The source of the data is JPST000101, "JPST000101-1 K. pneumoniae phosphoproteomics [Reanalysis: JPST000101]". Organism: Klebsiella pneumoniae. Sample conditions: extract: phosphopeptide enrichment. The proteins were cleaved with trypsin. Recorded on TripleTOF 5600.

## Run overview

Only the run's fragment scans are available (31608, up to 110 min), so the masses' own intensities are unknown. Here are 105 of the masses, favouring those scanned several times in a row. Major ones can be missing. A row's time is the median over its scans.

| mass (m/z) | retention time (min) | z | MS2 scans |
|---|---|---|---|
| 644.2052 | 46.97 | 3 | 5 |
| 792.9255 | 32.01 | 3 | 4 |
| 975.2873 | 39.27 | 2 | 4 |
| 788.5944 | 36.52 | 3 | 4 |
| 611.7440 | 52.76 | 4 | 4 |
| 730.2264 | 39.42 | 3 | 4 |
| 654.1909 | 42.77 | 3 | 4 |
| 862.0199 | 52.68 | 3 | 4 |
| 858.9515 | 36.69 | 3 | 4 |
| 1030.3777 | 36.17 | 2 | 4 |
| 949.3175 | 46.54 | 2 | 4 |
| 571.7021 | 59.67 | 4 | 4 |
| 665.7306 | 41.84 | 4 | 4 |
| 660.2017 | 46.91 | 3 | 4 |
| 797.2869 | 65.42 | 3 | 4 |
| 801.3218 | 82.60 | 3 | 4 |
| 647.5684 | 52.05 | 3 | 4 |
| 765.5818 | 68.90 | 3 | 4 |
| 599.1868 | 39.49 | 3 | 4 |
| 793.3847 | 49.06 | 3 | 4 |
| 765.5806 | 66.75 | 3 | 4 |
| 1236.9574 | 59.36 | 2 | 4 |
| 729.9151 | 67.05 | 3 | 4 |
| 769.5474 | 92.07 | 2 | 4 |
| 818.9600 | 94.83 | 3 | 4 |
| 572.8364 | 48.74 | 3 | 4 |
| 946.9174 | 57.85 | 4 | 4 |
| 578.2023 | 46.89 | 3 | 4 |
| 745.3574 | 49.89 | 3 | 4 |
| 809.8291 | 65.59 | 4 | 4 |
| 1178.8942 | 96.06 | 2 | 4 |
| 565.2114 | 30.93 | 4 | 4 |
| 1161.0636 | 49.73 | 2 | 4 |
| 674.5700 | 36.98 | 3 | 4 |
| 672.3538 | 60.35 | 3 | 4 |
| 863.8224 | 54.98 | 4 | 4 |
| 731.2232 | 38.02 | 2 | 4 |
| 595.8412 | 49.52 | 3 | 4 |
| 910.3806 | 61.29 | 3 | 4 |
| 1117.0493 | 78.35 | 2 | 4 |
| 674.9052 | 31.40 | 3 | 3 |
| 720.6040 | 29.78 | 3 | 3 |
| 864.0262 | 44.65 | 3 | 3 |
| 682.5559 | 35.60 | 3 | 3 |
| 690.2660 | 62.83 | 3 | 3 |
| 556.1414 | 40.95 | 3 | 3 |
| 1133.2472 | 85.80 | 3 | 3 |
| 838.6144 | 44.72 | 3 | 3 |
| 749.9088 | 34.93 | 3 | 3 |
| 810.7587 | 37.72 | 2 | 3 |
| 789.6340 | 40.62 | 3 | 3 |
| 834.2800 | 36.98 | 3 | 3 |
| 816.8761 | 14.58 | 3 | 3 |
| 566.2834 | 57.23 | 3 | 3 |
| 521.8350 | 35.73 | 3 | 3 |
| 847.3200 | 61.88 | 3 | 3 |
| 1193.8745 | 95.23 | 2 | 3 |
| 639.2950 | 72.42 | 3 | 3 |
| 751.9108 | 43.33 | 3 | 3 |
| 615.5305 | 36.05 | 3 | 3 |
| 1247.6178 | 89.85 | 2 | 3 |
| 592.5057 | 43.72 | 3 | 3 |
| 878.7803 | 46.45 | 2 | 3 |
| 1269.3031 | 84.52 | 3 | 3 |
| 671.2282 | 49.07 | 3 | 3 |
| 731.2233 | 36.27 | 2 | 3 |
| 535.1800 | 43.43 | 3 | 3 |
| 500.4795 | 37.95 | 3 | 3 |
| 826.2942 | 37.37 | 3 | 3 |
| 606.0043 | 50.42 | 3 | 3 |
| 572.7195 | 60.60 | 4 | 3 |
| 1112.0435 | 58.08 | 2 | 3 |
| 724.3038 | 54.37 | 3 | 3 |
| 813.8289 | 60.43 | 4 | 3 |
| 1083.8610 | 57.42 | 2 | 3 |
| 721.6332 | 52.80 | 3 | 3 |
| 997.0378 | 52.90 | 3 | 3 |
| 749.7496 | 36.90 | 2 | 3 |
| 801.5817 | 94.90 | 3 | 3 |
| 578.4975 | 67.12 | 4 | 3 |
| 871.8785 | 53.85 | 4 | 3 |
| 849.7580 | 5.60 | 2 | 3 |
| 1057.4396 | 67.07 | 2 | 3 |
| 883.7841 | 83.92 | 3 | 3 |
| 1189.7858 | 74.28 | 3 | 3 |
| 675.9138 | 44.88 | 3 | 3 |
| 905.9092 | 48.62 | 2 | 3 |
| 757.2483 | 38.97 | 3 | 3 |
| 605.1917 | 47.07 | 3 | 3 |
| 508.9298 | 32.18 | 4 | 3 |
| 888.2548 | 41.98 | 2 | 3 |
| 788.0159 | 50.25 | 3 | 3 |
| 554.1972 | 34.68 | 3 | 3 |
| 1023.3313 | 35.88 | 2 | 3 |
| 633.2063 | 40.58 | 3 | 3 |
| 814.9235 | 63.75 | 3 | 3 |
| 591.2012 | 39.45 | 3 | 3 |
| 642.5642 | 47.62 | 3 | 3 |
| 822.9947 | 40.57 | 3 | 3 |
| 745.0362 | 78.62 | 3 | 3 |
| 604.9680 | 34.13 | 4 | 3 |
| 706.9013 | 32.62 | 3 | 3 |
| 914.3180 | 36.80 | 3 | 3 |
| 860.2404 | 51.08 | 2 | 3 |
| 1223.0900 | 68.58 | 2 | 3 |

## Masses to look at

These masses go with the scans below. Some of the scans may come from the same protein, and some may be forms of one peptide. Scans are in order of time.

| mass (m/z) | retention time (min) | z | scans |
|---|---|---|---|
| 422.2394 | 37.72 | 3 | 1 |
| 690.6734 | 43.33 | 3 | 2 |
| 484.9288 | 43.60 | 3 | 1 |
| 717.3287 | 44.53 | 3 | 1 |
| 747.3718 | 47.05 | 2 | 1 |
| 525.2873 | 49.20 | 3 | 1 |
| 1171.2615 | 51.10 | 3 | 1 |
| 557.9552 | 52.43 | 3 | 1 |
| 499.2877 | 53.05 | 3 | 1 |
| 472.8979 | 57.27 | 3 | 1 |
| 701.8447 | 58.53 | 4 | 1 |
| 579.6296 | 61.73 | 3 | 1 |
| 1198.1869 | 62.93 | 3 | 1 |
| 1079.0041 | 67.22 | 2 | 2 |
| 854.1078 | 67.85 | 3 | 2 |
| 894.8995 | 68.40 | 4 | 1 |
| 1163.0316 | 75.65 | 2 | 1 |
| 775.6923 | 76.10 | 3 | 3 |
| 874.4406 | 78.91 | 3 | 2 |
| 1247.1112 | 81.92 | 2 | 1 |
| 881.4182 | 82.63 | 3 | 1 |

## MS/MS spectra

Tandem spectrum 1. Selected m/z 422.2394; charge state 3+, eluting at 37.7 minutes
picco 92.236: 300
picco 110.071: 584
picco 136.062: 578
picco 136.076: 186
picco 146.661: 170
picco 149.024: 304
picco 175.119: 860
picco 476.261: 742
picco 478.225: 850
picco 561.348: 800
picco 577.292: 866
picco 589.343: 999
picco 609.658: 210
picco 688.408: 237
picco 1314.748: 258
First choice: RVGYLVVSTDR (prob. 0.99)
Fragment assignments: 175.119 y(1), 478.225 y(4), 577.292 y(5), 476.261 b(4), 589.343 b(5), 688.408 b(6), 561.348 a(5), 136.076 Y immonium

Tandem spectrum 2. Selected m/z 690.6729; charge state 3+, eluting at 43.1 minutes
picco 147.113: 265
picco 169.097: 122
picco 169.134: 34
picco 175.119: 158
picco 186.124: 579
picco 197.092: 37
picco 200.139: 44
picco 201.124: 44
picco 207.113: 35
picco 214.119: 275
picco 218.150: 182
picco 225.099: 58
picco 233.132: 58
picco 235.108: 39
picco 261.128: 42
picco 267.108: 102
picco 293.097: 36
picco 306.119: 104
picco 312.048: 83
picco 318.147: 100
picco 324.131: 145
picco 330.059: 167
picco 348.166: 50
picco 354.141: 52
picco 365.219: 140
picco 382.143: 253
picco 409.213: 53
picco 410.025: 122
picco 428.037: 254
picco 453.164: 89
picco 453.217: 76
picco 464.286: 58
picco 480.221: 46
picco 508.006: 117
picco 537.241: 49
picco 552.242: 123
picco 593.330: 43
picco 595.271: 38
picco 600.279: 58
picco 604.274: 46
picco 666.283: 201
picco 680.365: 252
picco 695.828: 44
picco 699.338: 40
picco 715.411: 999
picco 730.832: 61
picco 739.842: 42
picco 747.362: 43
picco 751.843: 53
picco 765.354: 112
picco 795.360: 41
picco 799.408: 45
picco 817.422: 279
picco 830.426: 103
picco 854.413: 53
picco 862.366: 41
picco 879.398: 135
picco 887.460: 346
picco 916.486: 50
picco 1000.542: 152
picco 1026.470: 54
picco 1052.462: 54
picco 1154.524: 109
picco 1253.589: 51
First choice: NVGEHEVNFQVHSEVFAK (prob. 0.99)
Fragment assignments: 147.113 y(1), 218.150 y(2), 365.219 y(3), 464.286 y(4), 593.330 y(5), 680.365 y(6), 817.422 y(7), 409.213 y(7)++, 916.486 y(8), 214.119 b(2), 537.241 b(5), 666.283 b(6), 765.354 b(7), 879.398 b(8), 1026.470 b(9), 1154.524 b(10), 1253.589 b(11), 695.828 b(12)++, 200.139 y(2)-H2O, 201.124 y(2)-NH3, 799.408 y(7)-H2O, 197.092 b(2)-NH3, 862.366 b(8)-NH3, 730.832 b(13)-NH3++, 795.360 b(14)-NH3++, 186.124 a(2), 225.099 int. HS, 267.108 int. EH, 306.119 int. GEH-H2O, 324.131 int. GEH, 354.141 int. HSE, 480.221 int. HEVN
Looks chimeric with: YAM(+15.99)IGDPTGALTR/2 at m/z 691.34, with 175.119 y(1), 235.108 b(2), 382.143 b(3), 715.411 y(7), 887.460 y(9), 1000.542 y(10)

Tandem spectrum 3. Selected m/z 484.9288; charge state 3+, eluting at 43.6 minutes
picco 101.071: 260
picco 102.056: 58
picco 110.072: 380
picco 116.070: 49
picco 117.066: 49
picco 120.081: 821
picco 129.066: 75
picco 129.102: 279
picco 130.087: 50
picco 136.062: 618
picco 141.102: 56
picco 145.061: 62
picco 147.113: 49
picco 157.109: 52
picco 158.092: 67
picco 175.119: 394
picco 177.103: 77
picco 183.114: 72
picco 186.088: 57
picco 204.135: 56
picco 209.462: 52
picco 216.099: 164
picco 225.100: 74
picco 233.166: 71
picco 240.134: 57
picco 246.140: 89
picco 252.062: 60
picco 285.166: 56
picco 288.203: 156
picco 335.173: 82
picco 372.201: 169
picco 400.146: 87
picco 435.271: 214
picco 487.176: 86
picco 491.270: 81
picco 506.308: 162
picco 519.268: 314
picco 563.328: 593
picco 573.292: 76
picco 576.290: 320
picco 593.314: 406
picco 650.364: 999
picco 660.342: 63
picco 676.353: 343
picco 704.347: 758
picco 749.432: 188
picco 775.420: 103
First choice: RQSFGQVSGAFIR (prob. 0.99)
Fragment assignments: 175.119 y(1), 288.203 y(2), 435.271 y(3), 506.308 y(4), 563.328 y(5), 650.364 y(6), 749.432 y(7), 285.166 b(2), 372.201 b(3), 519.268 b(4), 576.290 b(5), 704.347 b(6), 157.109 y(1)-H2O, 158.092 y(1)-NH3, 491.270 a(4), 676.353 a(6), 117.066 int. SG-CO, 129.066 int. GA, 145.061 int. SG, 186.088 int. GQ, 216.099 int. QS, 101.071 Q immonium, 120.081 F immonium

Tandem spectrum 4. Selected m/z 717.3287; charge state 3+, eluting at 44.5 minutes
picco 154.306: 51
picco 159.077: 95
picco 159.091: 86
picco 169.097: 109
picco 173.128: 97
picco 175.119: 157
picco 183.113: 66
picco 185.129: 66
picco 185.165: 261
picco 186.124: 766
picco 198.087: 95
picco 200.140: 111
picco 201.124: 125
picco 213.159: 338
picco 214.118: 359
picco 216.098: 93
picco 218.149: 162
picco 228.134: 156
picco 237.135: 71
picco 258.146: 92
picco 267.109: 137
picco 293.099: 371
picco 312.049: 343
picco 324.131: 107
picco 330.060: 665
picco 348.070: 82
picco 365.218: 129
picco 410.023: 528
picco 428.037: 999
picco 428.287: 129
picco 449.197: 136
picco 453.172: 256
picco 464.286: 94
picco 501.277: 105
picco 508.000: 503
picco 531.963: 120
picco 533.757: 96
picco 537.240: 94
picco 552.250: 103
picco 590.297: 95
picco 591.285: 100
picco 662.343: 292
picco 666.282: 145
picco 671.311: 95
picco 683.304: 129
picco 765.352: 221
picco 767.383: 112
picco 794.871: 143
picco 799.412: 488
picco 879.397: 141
Relative to scan 2, the neutral mass is about 79.97 Da heavier. Recurring here: scan 2's b(2), b(5), b(6), b(7), b(8), y(2), y(3) and y(4). Moved by the same mass, divided by the ion's charge: that scan's y(7)++ to 449.197.
First choice: NVGEHEVNFQVHS(+79.97)EVFAK (prob. 0.99)
Fragment assignments: 218.149 y(2), 365.218 y(3), 183.113 y(3)++, 464.286 y(4), 449.197 y(7)++, 214.118 b(2), 537.240 b(5), 666.282 b(6), 765.352 b(7), 879.397 b(8), 200.140 y(2)-H2O, 201.124 y(2)-NH3, 662.343 y(6)-H3PO4, 799.412 y(7)-H3PO4, 186.124 a(2), 324.131 int. GEH, 453.172 int. GEHE

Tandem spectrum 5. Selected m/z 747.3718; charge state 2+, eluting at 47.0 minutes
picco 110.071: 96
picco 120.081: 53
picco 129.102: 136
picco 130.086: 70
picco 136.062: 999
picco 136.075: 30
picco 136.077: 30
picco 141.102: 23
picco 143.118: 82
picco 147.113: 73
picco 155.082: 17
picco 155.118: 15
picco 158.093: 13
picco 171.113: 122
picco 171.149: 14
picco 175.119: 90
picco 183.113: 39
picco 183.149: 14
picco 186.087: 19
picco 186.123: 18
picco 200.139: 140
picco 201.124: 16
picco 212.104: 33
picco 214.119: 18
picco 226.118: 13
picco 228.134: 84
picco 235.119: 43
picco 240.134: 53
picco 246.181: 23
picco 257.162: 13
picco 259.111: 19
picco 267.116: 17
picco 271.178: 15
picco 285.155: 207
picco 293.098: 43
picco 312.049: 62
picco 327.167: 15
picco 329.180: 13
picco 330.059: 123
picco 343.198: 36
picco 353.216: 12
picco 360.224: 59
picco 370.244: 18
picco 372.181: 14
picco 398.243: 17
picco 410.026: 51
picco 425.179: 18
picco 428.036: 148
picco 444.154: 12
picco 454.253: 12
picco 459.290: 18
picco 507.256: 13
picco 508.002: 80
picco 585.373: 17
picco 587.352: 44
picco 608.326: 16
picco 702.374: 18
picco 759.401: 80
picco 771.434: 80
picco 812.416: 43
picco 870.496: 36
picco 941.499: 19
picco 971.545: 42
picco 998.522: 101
First choice: VANLGS(+79.97)LGDQVNVK (prob. 0.99)
Fragment assignments: 147.113 y(1), 246.181 y(2), 360.224 y(3), 459.290 y(4), 587.352 y(5), 702.374 y(6), 759.401 y(7), 171.113 b(2), 285.155 b(3), 398.243 b(4), 129.102 y(1)-H2O, 130.086 y(1)-NH3, 343.198 y(3)-NH3, 941.499 y(9)-H3PO4, 998.522 y(10)-H3PO4, 143.118 a(2), 257.162 a(3), 370.244 a(4)

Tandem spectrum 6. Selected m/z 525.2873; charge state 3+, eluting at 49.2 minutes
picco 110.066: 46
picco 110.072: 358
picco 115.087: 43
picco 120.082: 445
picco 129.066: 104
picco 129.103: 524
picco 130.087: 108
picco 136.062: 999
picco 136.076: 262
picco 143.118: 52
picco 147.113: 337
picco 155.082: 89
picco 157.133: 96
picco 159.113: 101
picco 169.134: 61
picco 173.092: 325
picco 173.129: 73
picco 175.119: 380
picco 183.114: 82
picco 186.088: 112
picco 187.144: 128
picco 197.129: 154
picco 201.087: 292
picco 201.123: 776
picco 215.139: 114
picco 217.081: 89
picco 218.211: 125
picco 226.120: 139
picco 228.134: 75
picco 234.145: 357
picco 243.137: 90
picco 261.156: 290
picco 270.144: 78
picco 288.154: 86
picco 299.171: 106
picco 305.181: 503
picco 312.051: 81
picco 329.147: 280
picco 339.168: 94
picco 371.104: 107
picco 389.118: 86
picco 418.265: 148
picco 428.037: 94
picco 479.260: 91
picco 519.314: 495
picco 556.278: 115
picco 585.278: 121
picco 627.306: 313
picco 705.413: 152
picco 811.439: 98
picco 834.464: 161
First choice: AEQINALESVTIASK (prob. 0.99)
Fragment assignments: 147.113 y(1), 234.145 y(2), 305.181 y(3), 418.265 y(4), 519.314 y(5), 705.413 y(7), 834.464 y(8), 201.087 b(2), 329.147 b(3), 556.278 b(5), 627.306 b(6), 129.103 y(1)-H2O, 130.087 y(1)-NH3, 288.154 y(3)-NH3, 201.123 y(4)-NH3++, 173.092 a(2), 186.088 int. NA, 187.144 int. TI-CO, 197.129 int. TI-H2O, 215.139 int. TI, 217.081 int. ES, 228.134 int. IN, 299.171 int. INA

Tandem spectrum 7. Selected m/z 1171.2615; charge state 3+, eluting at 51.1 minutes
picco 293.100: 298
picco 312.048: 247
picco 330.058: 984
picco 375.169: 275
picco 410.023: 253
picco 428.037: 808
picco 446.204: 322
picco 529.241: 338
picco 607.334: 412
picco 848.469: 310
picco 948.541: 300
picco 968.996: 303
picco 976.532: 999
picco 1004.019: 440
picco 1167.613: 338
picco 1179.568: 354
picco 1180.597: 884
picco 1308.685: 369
First choice: RLHAEQLQFGQAQTQQAAVQVPGYQTLGTQSQ (prob. 0.60); alternatively other (prob. 0.40)
Fragment assignments: 1179.568 y(11), 607.334 b(5), 848.469 b(7), 976.532 b(8), 1308.685 b(11), 1004.019 b(18)++, 948.541 a(8), 446.204 int. PGYQ

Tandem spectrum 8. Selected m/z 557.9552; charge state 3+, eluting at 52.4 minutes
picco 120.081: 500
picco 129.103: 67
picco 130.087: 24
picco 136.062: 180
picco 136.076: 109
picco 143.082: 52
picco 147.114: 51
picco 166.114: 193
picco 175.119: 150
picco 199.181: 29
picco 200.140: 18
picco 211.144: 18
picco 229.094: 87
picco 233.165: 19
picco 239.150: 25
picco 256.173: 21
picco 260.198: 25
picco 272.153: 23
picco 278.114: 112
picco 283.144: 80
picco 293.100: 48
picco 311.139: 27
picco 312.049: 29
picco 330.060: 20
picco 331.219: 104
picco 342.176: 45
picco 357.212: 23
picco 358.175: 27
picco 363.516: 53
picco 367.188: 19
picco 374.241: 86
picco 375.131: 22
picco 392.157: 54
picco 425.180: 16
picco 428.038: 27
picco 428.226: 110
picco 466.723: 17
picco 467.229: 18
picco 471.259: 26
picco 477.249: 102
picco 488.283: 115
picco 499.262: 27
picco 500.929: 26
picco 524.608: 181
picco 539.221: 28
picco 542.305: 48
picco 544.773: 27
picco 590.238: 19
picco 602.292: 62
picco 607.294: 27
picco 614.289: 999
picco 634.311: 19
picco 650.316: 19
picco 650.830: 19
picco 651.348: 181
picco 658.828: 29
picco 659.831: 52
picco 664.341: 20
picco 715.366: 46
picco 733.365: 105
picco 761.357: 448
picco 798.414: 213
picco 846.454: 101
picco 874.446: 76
First choice: VRGDADFIFYNNLK (prob. 0.99)
Fragment assignments: 147.114 y(1), 260.198 y(2), 374.241 y(3), 488.283 y(4), 651.348 y(5), 798.414 y(6), 256.173 b(2), 428.226 b(4), 499.262 b(5), 614.289 b(6), 761.357 b(7), 874.446 b(8), 129.103 y(1)-H2O, 130.087 y(1)-NH3, 357.212 y(3)-NH3, 471.259 y(4)-NH3, 239.150 b(2)-NH3, 120.081 b(2)-NH3++, 733.365 a(7), 846.454 a(8), 229.094 int. NN, 278.114 int. YN, 283.144 int. FY-CO, 311.139 int. FY, 342.176 int. NNL, 392.157 int. YNN, 425.180 int. FYN, 136.076 Y immonium

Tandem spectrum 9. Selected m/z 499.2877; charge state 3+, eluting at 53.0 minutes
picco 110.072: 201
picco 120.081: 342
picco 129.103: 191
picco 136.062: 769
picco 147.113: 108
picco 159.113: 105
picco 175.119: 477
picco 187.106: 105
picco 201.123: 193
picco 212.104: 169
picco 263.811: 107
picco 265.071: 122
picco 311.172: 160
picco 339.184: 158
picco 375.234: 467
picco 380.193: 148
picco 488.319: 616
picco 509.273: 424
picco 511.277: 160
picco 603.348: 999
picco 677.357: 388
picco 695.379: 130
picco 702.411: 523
First choice: VPTPNVSVVDLTVR (prob. 0.98)
Fragment assignments: 175.119 y(1), 375.234 y(3), 488.319 y(4), 603.348 y(5), 702.411 y(6), 509.273 b(5), 695.379 b(7), 677.357 b(7)-H2O, 159.113 int. VS-CO, 187.106 int. VS, 201.123 int. TV, 212.104 int. PN, 311.172 int. PNV

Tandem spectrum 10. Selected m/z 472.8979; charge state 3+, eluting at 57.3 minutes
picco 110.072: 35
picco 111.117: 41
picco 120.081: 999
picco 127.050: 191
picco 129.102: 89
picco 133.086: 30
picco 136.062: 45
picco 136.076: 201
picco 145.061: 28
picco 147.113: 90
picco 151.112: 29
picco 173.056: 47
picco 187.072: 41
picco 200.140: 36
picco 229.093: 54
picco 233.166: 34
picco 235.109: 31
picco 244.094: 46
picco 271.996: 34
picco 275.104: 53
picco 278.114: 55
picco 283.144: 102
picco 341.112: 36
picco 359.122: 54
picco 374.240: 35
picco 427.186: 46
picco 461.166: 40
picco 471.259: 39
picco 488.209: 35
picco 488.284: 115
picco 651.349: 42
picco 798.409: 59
Relative to scan 8, the neutral mass is about 255.17 Da lighter. Shared peaks include scan 8's y(1), y(3), y(4), y(5) and y(6). Shifted by that mass: that scan's b(4) to 173.056 (b(2) here), b(5) to 244.094 (b(3) here), b(6) to 359.122 (b(4) here).
First choice: GDADFIFYNNLK (prob. 0.99)
Fragment assignments: 147.113 y(1), 374.240 y(3), 488.284 y(4), 651.349 y(5), 798.409 y(6), 173.056 b(2), 244.094 b(3), 359.122 b(4), 129.102 y(1)-H2O, 471.259 y(4)-NH3, 341.112 b(4)-H2O, 145.061 a(2), 187.072 int. DA, 229.093 int. NN, 278.114 int. YN, 120.081 F immonium, 136.076 Y immonium

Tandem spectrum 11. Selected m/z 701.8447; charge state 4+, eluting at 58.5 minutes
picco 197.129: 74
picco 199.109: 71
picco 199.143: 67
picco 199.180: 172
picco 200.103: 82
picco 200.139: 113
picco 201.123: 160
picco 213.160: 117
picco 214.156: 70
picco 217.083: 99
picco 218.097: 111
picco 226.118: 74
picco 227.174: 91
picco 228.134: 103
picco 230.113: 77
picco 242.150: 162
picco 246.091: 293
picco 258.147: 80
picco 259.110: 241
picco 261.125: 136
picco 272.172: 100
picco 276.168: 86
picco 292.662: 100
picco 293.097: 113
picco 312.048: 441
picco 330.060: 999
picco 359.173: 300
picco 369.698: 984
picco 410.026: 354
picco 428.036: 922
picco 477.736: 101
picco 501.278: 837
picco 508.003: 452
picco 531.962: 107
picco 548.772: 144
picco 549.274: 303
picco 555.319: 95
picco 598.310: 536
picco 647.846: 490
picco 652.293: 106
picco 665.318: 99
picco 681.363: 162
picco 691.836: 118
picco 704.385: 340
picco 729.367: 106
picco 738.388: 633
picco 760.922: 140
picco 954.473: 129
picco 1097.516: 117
First choice: unassigned

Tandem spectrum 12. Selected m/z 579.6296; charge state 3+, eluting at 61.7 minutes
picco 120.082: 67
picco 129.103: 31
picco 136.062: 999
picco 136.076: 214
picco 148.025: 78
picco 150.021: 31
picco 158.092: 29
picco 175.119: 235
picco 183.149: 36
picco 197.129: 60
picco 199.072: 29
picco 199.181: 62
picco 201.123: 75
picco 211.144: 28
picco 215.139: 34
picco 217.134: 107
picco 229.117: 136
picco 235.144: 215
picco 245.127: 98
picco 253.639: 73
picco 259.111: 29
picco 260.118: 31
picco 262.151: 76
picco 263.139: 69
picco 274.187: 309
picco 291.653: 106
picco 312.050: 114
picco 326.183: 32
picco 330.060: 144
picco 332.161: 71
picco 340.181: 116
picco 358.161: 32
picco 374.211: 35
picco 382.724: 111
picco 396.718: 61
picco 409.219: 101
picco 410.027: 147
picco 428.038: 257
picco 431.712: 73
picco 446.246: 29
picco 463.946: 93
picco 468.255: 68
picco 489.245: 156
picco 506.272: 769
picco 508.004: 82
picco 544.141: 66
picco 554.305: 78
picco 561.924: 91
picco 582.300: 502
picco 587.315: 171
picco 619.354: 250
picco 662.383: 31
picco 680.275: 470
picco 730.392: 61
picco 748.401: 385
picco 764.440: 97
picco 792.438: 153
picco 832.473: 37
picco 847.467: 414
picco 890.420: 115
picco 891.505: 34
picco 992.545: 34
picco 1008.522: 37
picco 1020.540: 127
First choice: S(+79.97)ELRNPLVELPFSR (prob. 0.99)
Fragment assignments: 175.119 y(1), 262.151 y(2), 409.219 y(3), 506.272 y(4), 253.639 y(4)++, 619.354 y(5), 748.401 y(6), 847.467 y(7), 680.275 b(5), 890.420 b(7), 158.092 y(1)-NH3, 245.127 y(2)-NH3, 489.245 y(4)-NH3, 730.392 y(6)-H2O, 199.072 b(2)-H3PO4, 468.255 b(4)-H3PO4, 582.300 b(5)-H3PO4, 291.653 b(5)-H3PO4++, 340.181 b(6)-H3PO4++, 792.438 b(7)-H3PO4, 396.718 b(7)-H3PO4++, 891.505 b(8)-H3PO4, 1020.540 b(9)-H3PO4, 183.149 int. PL-CO, 201.123 int. VE-CO, 211.144 int. PL, 229.117 int. VE, 332.161 int. PFS, 120.082 F immonium

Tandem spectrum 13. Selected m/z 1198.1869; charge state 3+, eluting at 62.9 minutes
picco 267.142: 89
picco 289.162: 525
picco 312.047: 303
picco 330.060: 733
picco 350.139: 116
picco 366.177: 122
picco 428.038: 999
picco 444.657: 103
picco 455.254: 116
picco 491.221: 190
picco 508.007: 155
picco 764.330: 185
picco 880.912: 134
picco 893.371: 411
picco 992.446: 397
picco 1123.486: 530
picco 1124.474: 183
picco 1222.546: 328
First choice: GVGGDEDANM(+15.99)ETIIYEGYGPGGTAVMVEC(+57.02)LSDNR (prob. 0.60); alternatively other (prob. 0.40)
Fragment assignments: 289.162 y(2), 491.221 y(4), 764.330 y(6), 893.371 y(7), 992.446 y(8), 1123.486 y(9), 1222.546 y(10)

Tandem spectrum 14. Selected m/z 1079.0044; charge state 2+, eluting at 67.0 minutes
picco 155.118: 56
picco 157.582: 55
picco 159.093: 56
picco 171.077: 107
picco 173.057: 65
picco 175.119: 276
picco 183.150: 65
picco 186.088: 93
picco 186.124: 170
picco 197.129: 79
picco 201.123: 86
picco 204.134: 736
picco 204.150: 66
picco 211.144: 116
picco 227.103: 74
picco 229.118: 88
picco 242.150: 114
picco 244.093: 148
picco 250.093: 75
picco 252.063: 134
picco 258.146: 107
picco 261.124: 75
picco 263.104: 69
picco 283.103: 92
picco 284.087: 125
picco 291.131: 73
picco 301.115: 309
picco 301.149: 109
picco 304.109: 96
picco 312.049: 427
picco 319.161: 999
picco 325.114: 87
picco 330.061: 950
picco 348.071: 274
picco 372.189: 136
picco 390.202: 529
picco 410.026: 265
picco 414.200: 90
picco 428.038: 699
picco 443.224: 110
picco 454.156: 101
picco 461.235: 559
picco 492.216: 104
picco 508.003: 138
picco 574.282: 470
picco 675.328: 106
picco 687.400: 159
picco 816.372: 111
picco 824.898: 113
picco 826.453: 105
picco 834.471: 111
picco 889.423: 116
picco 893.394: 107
First choice: STDGQDFDLDASAFLLAAN(+0.98)GK (prob. 0.65); alternatively other (prob. 0.35)
Fragment assignments: 204.134 y(2), 319.161 y(3), 390.202 y(4), 461.235 y(5), 687.400 y(7), 834.471 y(8), 186.124 y(2)-H2O, 301.149 y(3)-H2O, 372.189 y(4)-H2O, 171.077 b(2)-H2O, 244.093 int. AN(+0.98)G, 301.115 int. DGQ

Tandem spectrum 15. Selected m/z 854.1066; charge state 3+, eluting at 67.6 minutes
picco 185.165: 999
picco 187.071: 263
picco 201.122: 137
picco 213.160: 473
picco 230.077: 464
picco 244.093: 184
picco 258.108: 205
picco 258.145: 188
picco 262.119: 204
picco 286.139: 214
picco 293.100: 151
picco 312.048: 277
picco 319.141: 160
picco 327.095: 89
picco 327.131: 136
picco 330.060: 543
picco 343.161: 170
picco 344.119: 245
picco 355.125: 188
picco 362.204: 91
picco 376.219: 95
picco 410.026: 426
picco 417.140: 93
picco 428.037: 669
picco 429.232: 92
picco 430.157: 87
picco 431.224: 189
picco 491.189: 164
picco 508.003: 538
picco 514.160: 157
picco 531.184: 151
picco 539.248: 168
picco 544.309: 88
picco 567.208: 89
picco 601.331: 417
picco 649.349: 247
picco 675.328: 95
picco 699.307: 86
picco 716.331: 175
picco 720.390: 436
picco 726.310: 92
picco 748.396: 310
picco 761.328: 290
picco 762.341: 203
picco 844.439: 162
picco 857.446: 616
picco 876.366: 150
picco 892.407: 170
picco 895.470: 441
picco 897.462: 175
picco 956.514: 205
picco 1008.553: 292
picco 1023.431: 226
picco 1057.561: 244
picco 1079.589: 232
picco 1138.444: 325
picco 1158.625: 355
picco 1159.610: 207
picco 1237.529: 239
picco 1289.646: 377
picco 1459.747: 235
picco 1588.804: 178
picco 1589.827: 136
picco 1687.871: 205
First choice: VINDNFGIVEGLMTTVHATTATQK (prob. 0.99)
Fragment assignments: 376.219 y(3), 649.349 y(6), 720.390 y(7), 857.446 y(8), 429.232 y(8)++, 956.514 y(9), 1057.561 y(10), 1158.625 y(11), 1289.646 y(12), 1459.747 y(14), 1588.804 y(15), 1687.871 y(16), 844.439 y(16)++, 213.160 b(2), 258.145 y(2)-NH3, 539.248 b(5)-NH3, 185.165 a(2), 286.139 int. VEG, 319.141 int. NFG, 343.161 int. IND, 344.119 int. NDN, 491.189 int. NDNF

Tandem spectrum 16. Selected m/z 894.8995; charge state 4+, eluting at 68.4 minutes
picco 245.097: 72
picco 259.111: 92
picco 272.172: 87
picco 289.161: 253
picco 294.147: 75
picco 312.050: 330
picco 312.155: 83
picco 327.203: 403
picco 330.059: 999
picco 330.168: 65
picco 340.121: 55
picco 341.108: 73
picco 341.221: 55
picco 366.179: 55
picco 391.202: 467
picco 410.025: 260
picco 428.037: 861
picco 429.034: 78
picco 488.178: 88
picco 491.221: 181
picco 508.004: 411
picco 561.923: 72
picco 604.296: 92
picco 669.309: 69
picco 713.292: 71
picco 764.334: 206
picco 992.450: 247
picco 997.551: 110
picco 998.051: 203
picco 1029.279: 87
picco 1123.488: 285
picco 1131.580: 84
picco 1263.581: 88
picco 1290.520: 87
First choice: GVGGDEDANMETIIYEGYGPGGTAVMVEC(+57.02)LSDNR (prob. 0.60); alternatively other (prob. 0.40)
Fragment assignments: 289.161 y(2), 491.221 y(4), 764.334 y(6), 992.450 y(8), 1123.488 y(9)

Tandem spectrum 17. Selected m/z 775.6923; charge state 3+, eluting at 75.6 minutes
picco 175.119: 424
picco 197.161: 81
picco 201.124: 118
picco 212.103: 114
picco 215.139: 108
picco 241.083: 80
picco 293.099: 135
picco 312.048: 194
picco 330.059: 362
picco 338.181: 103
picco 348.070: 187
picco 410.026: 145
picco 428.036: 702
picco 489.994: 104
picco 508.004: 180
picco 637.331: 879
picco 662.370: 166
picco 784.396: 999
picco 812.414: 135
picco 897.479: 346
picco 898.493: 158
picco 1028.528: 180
First choice: YDLTEDASTETAMLFGELYR (prob. 0.90)
Fragment assignments: 175.119 y(1), 338.181 y(2), 637.331 y(5), 784.396 y(6), 897.479 y(7), 1028.528 y(8), 215.139 int. LT

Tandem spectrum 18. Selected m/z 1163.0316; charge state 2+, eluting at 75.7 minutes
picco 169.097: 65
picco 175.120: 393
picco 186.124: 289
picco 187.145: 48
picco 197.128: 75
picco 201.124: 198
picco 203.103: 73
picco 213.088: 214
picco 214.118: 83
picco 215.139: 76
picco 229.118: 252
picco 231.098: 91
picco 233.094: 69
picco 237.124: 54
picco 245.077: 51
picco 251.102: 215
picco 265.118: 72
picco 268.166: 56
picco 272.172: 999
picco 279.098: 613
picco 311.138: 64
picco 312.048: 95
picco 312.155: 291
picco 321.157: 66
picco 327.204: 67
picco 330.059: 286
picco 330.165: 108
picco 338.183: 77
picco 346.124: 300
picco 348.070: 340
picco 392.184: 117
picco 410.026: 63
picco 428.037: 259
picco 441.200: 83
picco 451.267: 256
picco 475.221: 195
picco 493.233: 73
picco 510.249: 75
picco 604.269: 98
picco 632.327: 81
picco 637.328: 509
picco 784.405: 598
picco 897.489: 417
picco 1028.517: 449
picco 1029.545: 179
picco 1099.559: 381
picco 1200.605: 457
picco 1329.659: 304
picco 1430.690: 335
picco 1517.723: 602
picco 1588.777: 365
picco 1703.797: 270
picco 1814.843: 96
The same neutral mass as scan 17, at another charge and at about the same time. The peaks in common include scan 17's y(1), y(2), y(5), y(6), y(7) and y(8).
First choice: YDLTEDASTETAMLFGELYR (prob. 0.99)
Fragment assignments: 175.120 y(1), 338.183 y(2), 451.267 y(3), 637.328 y(5), 784.405 y(6), 897.489 y(7), 1028.517 y(8), 1099.559 y(9), 1200.605 y(10), 1329.659 y(11), 1430.690 y(12), 1517.723 y(13), 1588.777 y(14), 1703.797 y(15), 279.098 b(2), 392.184 b(3), 493.233 b(4), 321.157 y(2)-NH3, 1814.843 y(16)-H2O, 475.221 b(4)-H2O, 604.269 b(5)-H2O, 251.102 a(2), 187.145 int. LT-CO, 197.128 int. LT-H2O, 201.124 int. DL-CO, 203.103 int. TE-CO, 213.088 int. TE-H2O, 215.139 int. LT, 229.118 int. DL, 231.098 int. TE, 245.077 int. ED, 312.155 int. DLT-H2O, 330.165 int. DLT, 346.124 int. TED

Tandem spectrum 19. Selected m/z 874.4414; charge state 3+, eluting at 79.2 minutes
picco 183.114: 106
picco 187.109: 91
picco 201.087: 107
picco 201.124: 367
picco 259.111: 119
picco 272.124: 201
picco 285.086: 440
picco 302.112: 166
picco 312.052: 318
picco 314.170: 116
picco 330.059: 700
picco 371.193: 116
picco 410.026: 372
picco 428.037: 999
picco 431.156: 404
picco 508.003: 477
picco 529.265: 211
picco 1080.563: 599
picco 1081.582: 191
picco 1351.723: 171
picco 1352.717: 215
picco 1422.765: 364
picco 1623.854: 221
First choice: WDEVGVDVVAEATGIFLTDETARK (prob. 0.60); alternatively other (prob. 0.40)
Fragment assignments: 1080.563 y(9), 1351.723 y(12), 1422.765 y(13), 302.112 b(2), 431.156 b(3), 272.124 int. GVD, 314.170 int. VDV, 371.193 int. VGVD, 1352.717 y(12) iso1

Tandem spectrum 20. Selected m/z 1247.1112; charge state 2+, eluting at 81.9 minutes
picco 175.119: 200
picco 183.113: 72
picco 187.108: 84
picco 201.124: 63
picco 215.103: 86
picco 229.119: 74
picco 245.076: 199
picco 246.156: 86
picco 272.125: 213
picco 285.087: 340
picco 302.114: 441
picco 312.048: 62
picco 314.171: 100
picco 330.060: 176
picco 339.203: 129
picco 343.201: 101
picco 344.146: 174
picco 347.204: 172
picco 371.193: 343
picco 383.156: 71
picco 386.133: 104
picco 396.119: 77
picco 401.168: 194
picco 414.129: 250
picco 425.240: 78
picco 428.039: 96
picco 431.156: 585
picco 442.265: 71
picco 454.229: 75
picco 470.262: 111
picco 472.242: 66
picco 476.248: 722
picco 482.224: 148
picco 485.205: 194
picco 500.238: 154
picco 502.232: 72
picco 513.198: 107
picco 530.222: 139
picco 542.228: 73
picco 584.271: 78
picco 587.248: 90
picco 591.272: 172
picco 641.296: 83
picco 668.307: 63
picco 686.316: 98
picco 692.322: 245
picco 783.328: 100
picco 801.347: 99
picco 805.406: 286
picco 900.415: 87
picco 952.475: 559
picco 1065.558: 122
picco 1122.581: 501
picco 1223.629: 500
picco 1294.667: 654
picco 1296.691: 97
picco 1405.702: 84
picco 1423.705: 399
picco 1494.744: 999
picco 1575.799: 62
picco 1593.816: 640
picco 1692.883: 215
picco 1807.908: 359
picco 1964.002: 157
First choice: WDEVGVDVVAEATGIFLTDETAR (prob. 0.99)
Fragment assignments: 175.119 y(1), 246.156 y(2), 347.204 y(3), 476.248 y(4), 591.272 y(5), 692.322 y(6), 805.406 y(7), 952.475 y(8), 1065.558 y(9), 1122.581 y(10), 1223.629 y(11), 1294.667 y(12), 1423.705 y(13), 1494.744 y(14), 1593.816 y(15), 1692.883 y(16), 1807.908 y(17), 1964.002 y(19), 302.114 b(2), 431.156 b(3), 530.222 b(4), 587.248 b(5), 686.316 b(6), 801.347 b(7), 900.415 b(8), 1405.702 y(13)-H2O, 1575.799 y(15)-H2O, 668.307 b(6)-H2O, 783.328 b(7)-H2O, 502.232 a(4), 187.108 int. VD-CO, 201.124 int. EV-CO, 215.103 int. VD, 229.119 int. EV, 245.076 int. DE, 272.125 int. GVD, 314.171 int. VDV, 343.201 int. ATGI, 344.146 int. DEV, 371.193 int. VGVD, 401.168 int. DEVG

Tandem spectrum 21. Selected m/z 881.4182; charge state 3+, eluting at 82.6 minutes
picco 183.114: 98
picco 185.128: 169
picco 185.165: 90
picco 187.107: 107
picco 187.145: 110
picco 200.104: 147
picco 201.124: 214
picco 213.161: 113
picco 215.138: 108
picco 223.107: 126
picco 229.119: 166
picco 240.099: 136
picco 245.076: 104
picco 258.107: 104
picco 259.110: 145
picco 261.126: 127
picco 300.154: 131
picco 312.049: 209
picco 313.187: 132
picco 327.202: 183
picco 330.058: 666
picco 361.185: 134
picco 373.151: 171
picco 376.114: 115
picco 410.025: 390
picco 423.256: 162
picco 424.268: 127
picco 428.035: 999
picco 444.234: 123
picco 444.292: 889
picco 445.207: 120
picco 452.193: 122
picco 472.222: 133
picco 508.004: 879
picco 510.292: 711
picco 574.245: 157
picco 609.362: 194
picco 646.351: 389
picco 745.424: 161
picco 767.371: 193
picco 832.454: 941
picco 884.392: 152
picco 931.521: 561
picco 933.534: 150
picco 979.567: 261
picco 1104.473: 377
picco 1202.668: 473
First choice: YPAFEEFYGMEDAIEQIVSYLK (prob. 0.90)
Fragment assignments: 423.256 y(3), 510.292 y(4), 609.362 y(5), 261.126 b(2), 884.392 b(7), 1104.473 b(9)
Looks chimeric with: IAQFNVVSEAHNEGTIVSVSDGVIR/3 at m/z 881.13, with 185.128 b(2), 313.187 b(3), 444.292 y(4), 646.351 y(6), 745.424 y(7), 832.454 y(8), 931.521 y(9)

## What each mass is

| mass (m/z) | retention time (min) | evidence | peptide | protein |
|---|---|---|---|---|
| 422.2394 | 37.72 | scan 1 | RVGYLVVSTDR | atpG |
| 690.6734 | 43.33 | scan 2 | NVGEHEVNFQVHSEVFAK | rplI |
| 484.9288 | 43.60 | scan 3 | RQSFGQVSGAFIR | Protein TerD (A0A333ADX0) |
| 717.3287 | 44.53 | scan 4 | NVGEHEVNFQVHS(+79.97)EVFAK | rplI |
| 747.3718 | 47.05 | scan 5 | VANLGS(+79.97)LGDQVNVK | rplI |
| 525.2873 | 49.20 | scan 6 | AEQINALESVTIASK | rplI |
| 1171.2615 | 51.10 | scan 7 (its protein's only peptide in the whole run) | RLHAEQLQFGQAQTQQAAVQVPGYQTLGTQSQ (uncertain) | Anti-sigma-E factor RseA (A0A919I398), if the peptide is right (rests on one peptide) |
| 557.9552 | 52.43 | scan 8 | VRGDADFIFYNNLK | Protein TerD (A0A333ADX0) |
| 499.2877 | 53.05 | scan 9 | VPTPNVSVVDLTVR | gap |
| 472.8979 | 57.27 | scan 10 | GDADFIFYNNLK | Protein TerD (A0A333ADX0) |
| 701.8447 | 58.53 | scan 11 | unknown | - |
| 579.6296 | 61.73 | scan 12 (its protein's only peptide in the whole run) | S(+79.97)ELRNPLVELPFSR | Metallo-beta-lactamase domain protein (A0A377Y611) (rests on one peptide) |
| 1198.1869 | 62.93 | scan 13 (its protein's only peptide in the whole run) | GVGGDEDANM(+15.99)ETIIYEGYGPGGTAVMVEC(+57.02)LSDNR (uncertain) | KPN78578_23430, if the peptide is right (rests on one peptide) |
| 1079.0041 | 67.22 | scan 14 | STDGQDFDLDASAFLLAAN(+0.98)GK (uncertain) | Protein TerD (A0A333ADX0), if the peptide is right |
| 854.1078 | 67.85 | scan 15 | VINDNFGIVEGLMTTVHATTATQK | gap |
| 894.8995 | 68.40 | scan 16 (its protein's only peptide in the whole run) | GVGGDEDANMETIIYEGYGPGGTAVMVEC(+57.02)LSDNR (uncertain) | KPN78578_23430, if the peptide is right (rests on one peptide) |
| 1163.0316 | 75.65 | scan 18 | YDLTEDASTETAMLFGELYR | Protein TerD (A0A333ADX0) |
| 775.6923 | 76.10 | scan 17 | YDLTEDASTETAMLFGELYR | Protein TerD (A0A333ADX0) |
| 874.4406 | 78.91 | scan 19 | WDEVGVDVVAEATGIFLTDETARK (uncertain) | gap, if the peptide is right |
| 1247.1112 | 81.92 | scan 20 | WDEVGVDVVAEATGIFLTDETAR | gap |
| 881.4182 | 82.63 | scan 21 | YPAFEEFYGMEDAIEQIVSYLK | yeaG |

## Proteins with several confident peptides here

- Scans 2, 4, 5 and 6: 3 peptides of Large ribosomal subunit protein bL9 (rplI, A6THB4). These scans cover residues 9-22, 69-83 and 124-141 of its 149 residues.
- Scans 3, 8, 10, 17 and 18: 4 peptides of Protein TerD (yceD_2, A0A333ADX0). These scans cover residues 54-67, 118-130 and 143-162 of its 192 residues. Scan 14 may belong here too.
- Scans 9, 15 and 20: 3 peptides of Glyceraldehyde-3-phosphate dehydrogenase (gap, P24164). These scans cover residues 79-101, 155-178 and 227-240 of its 303 residues. Scan 19 may belong here too.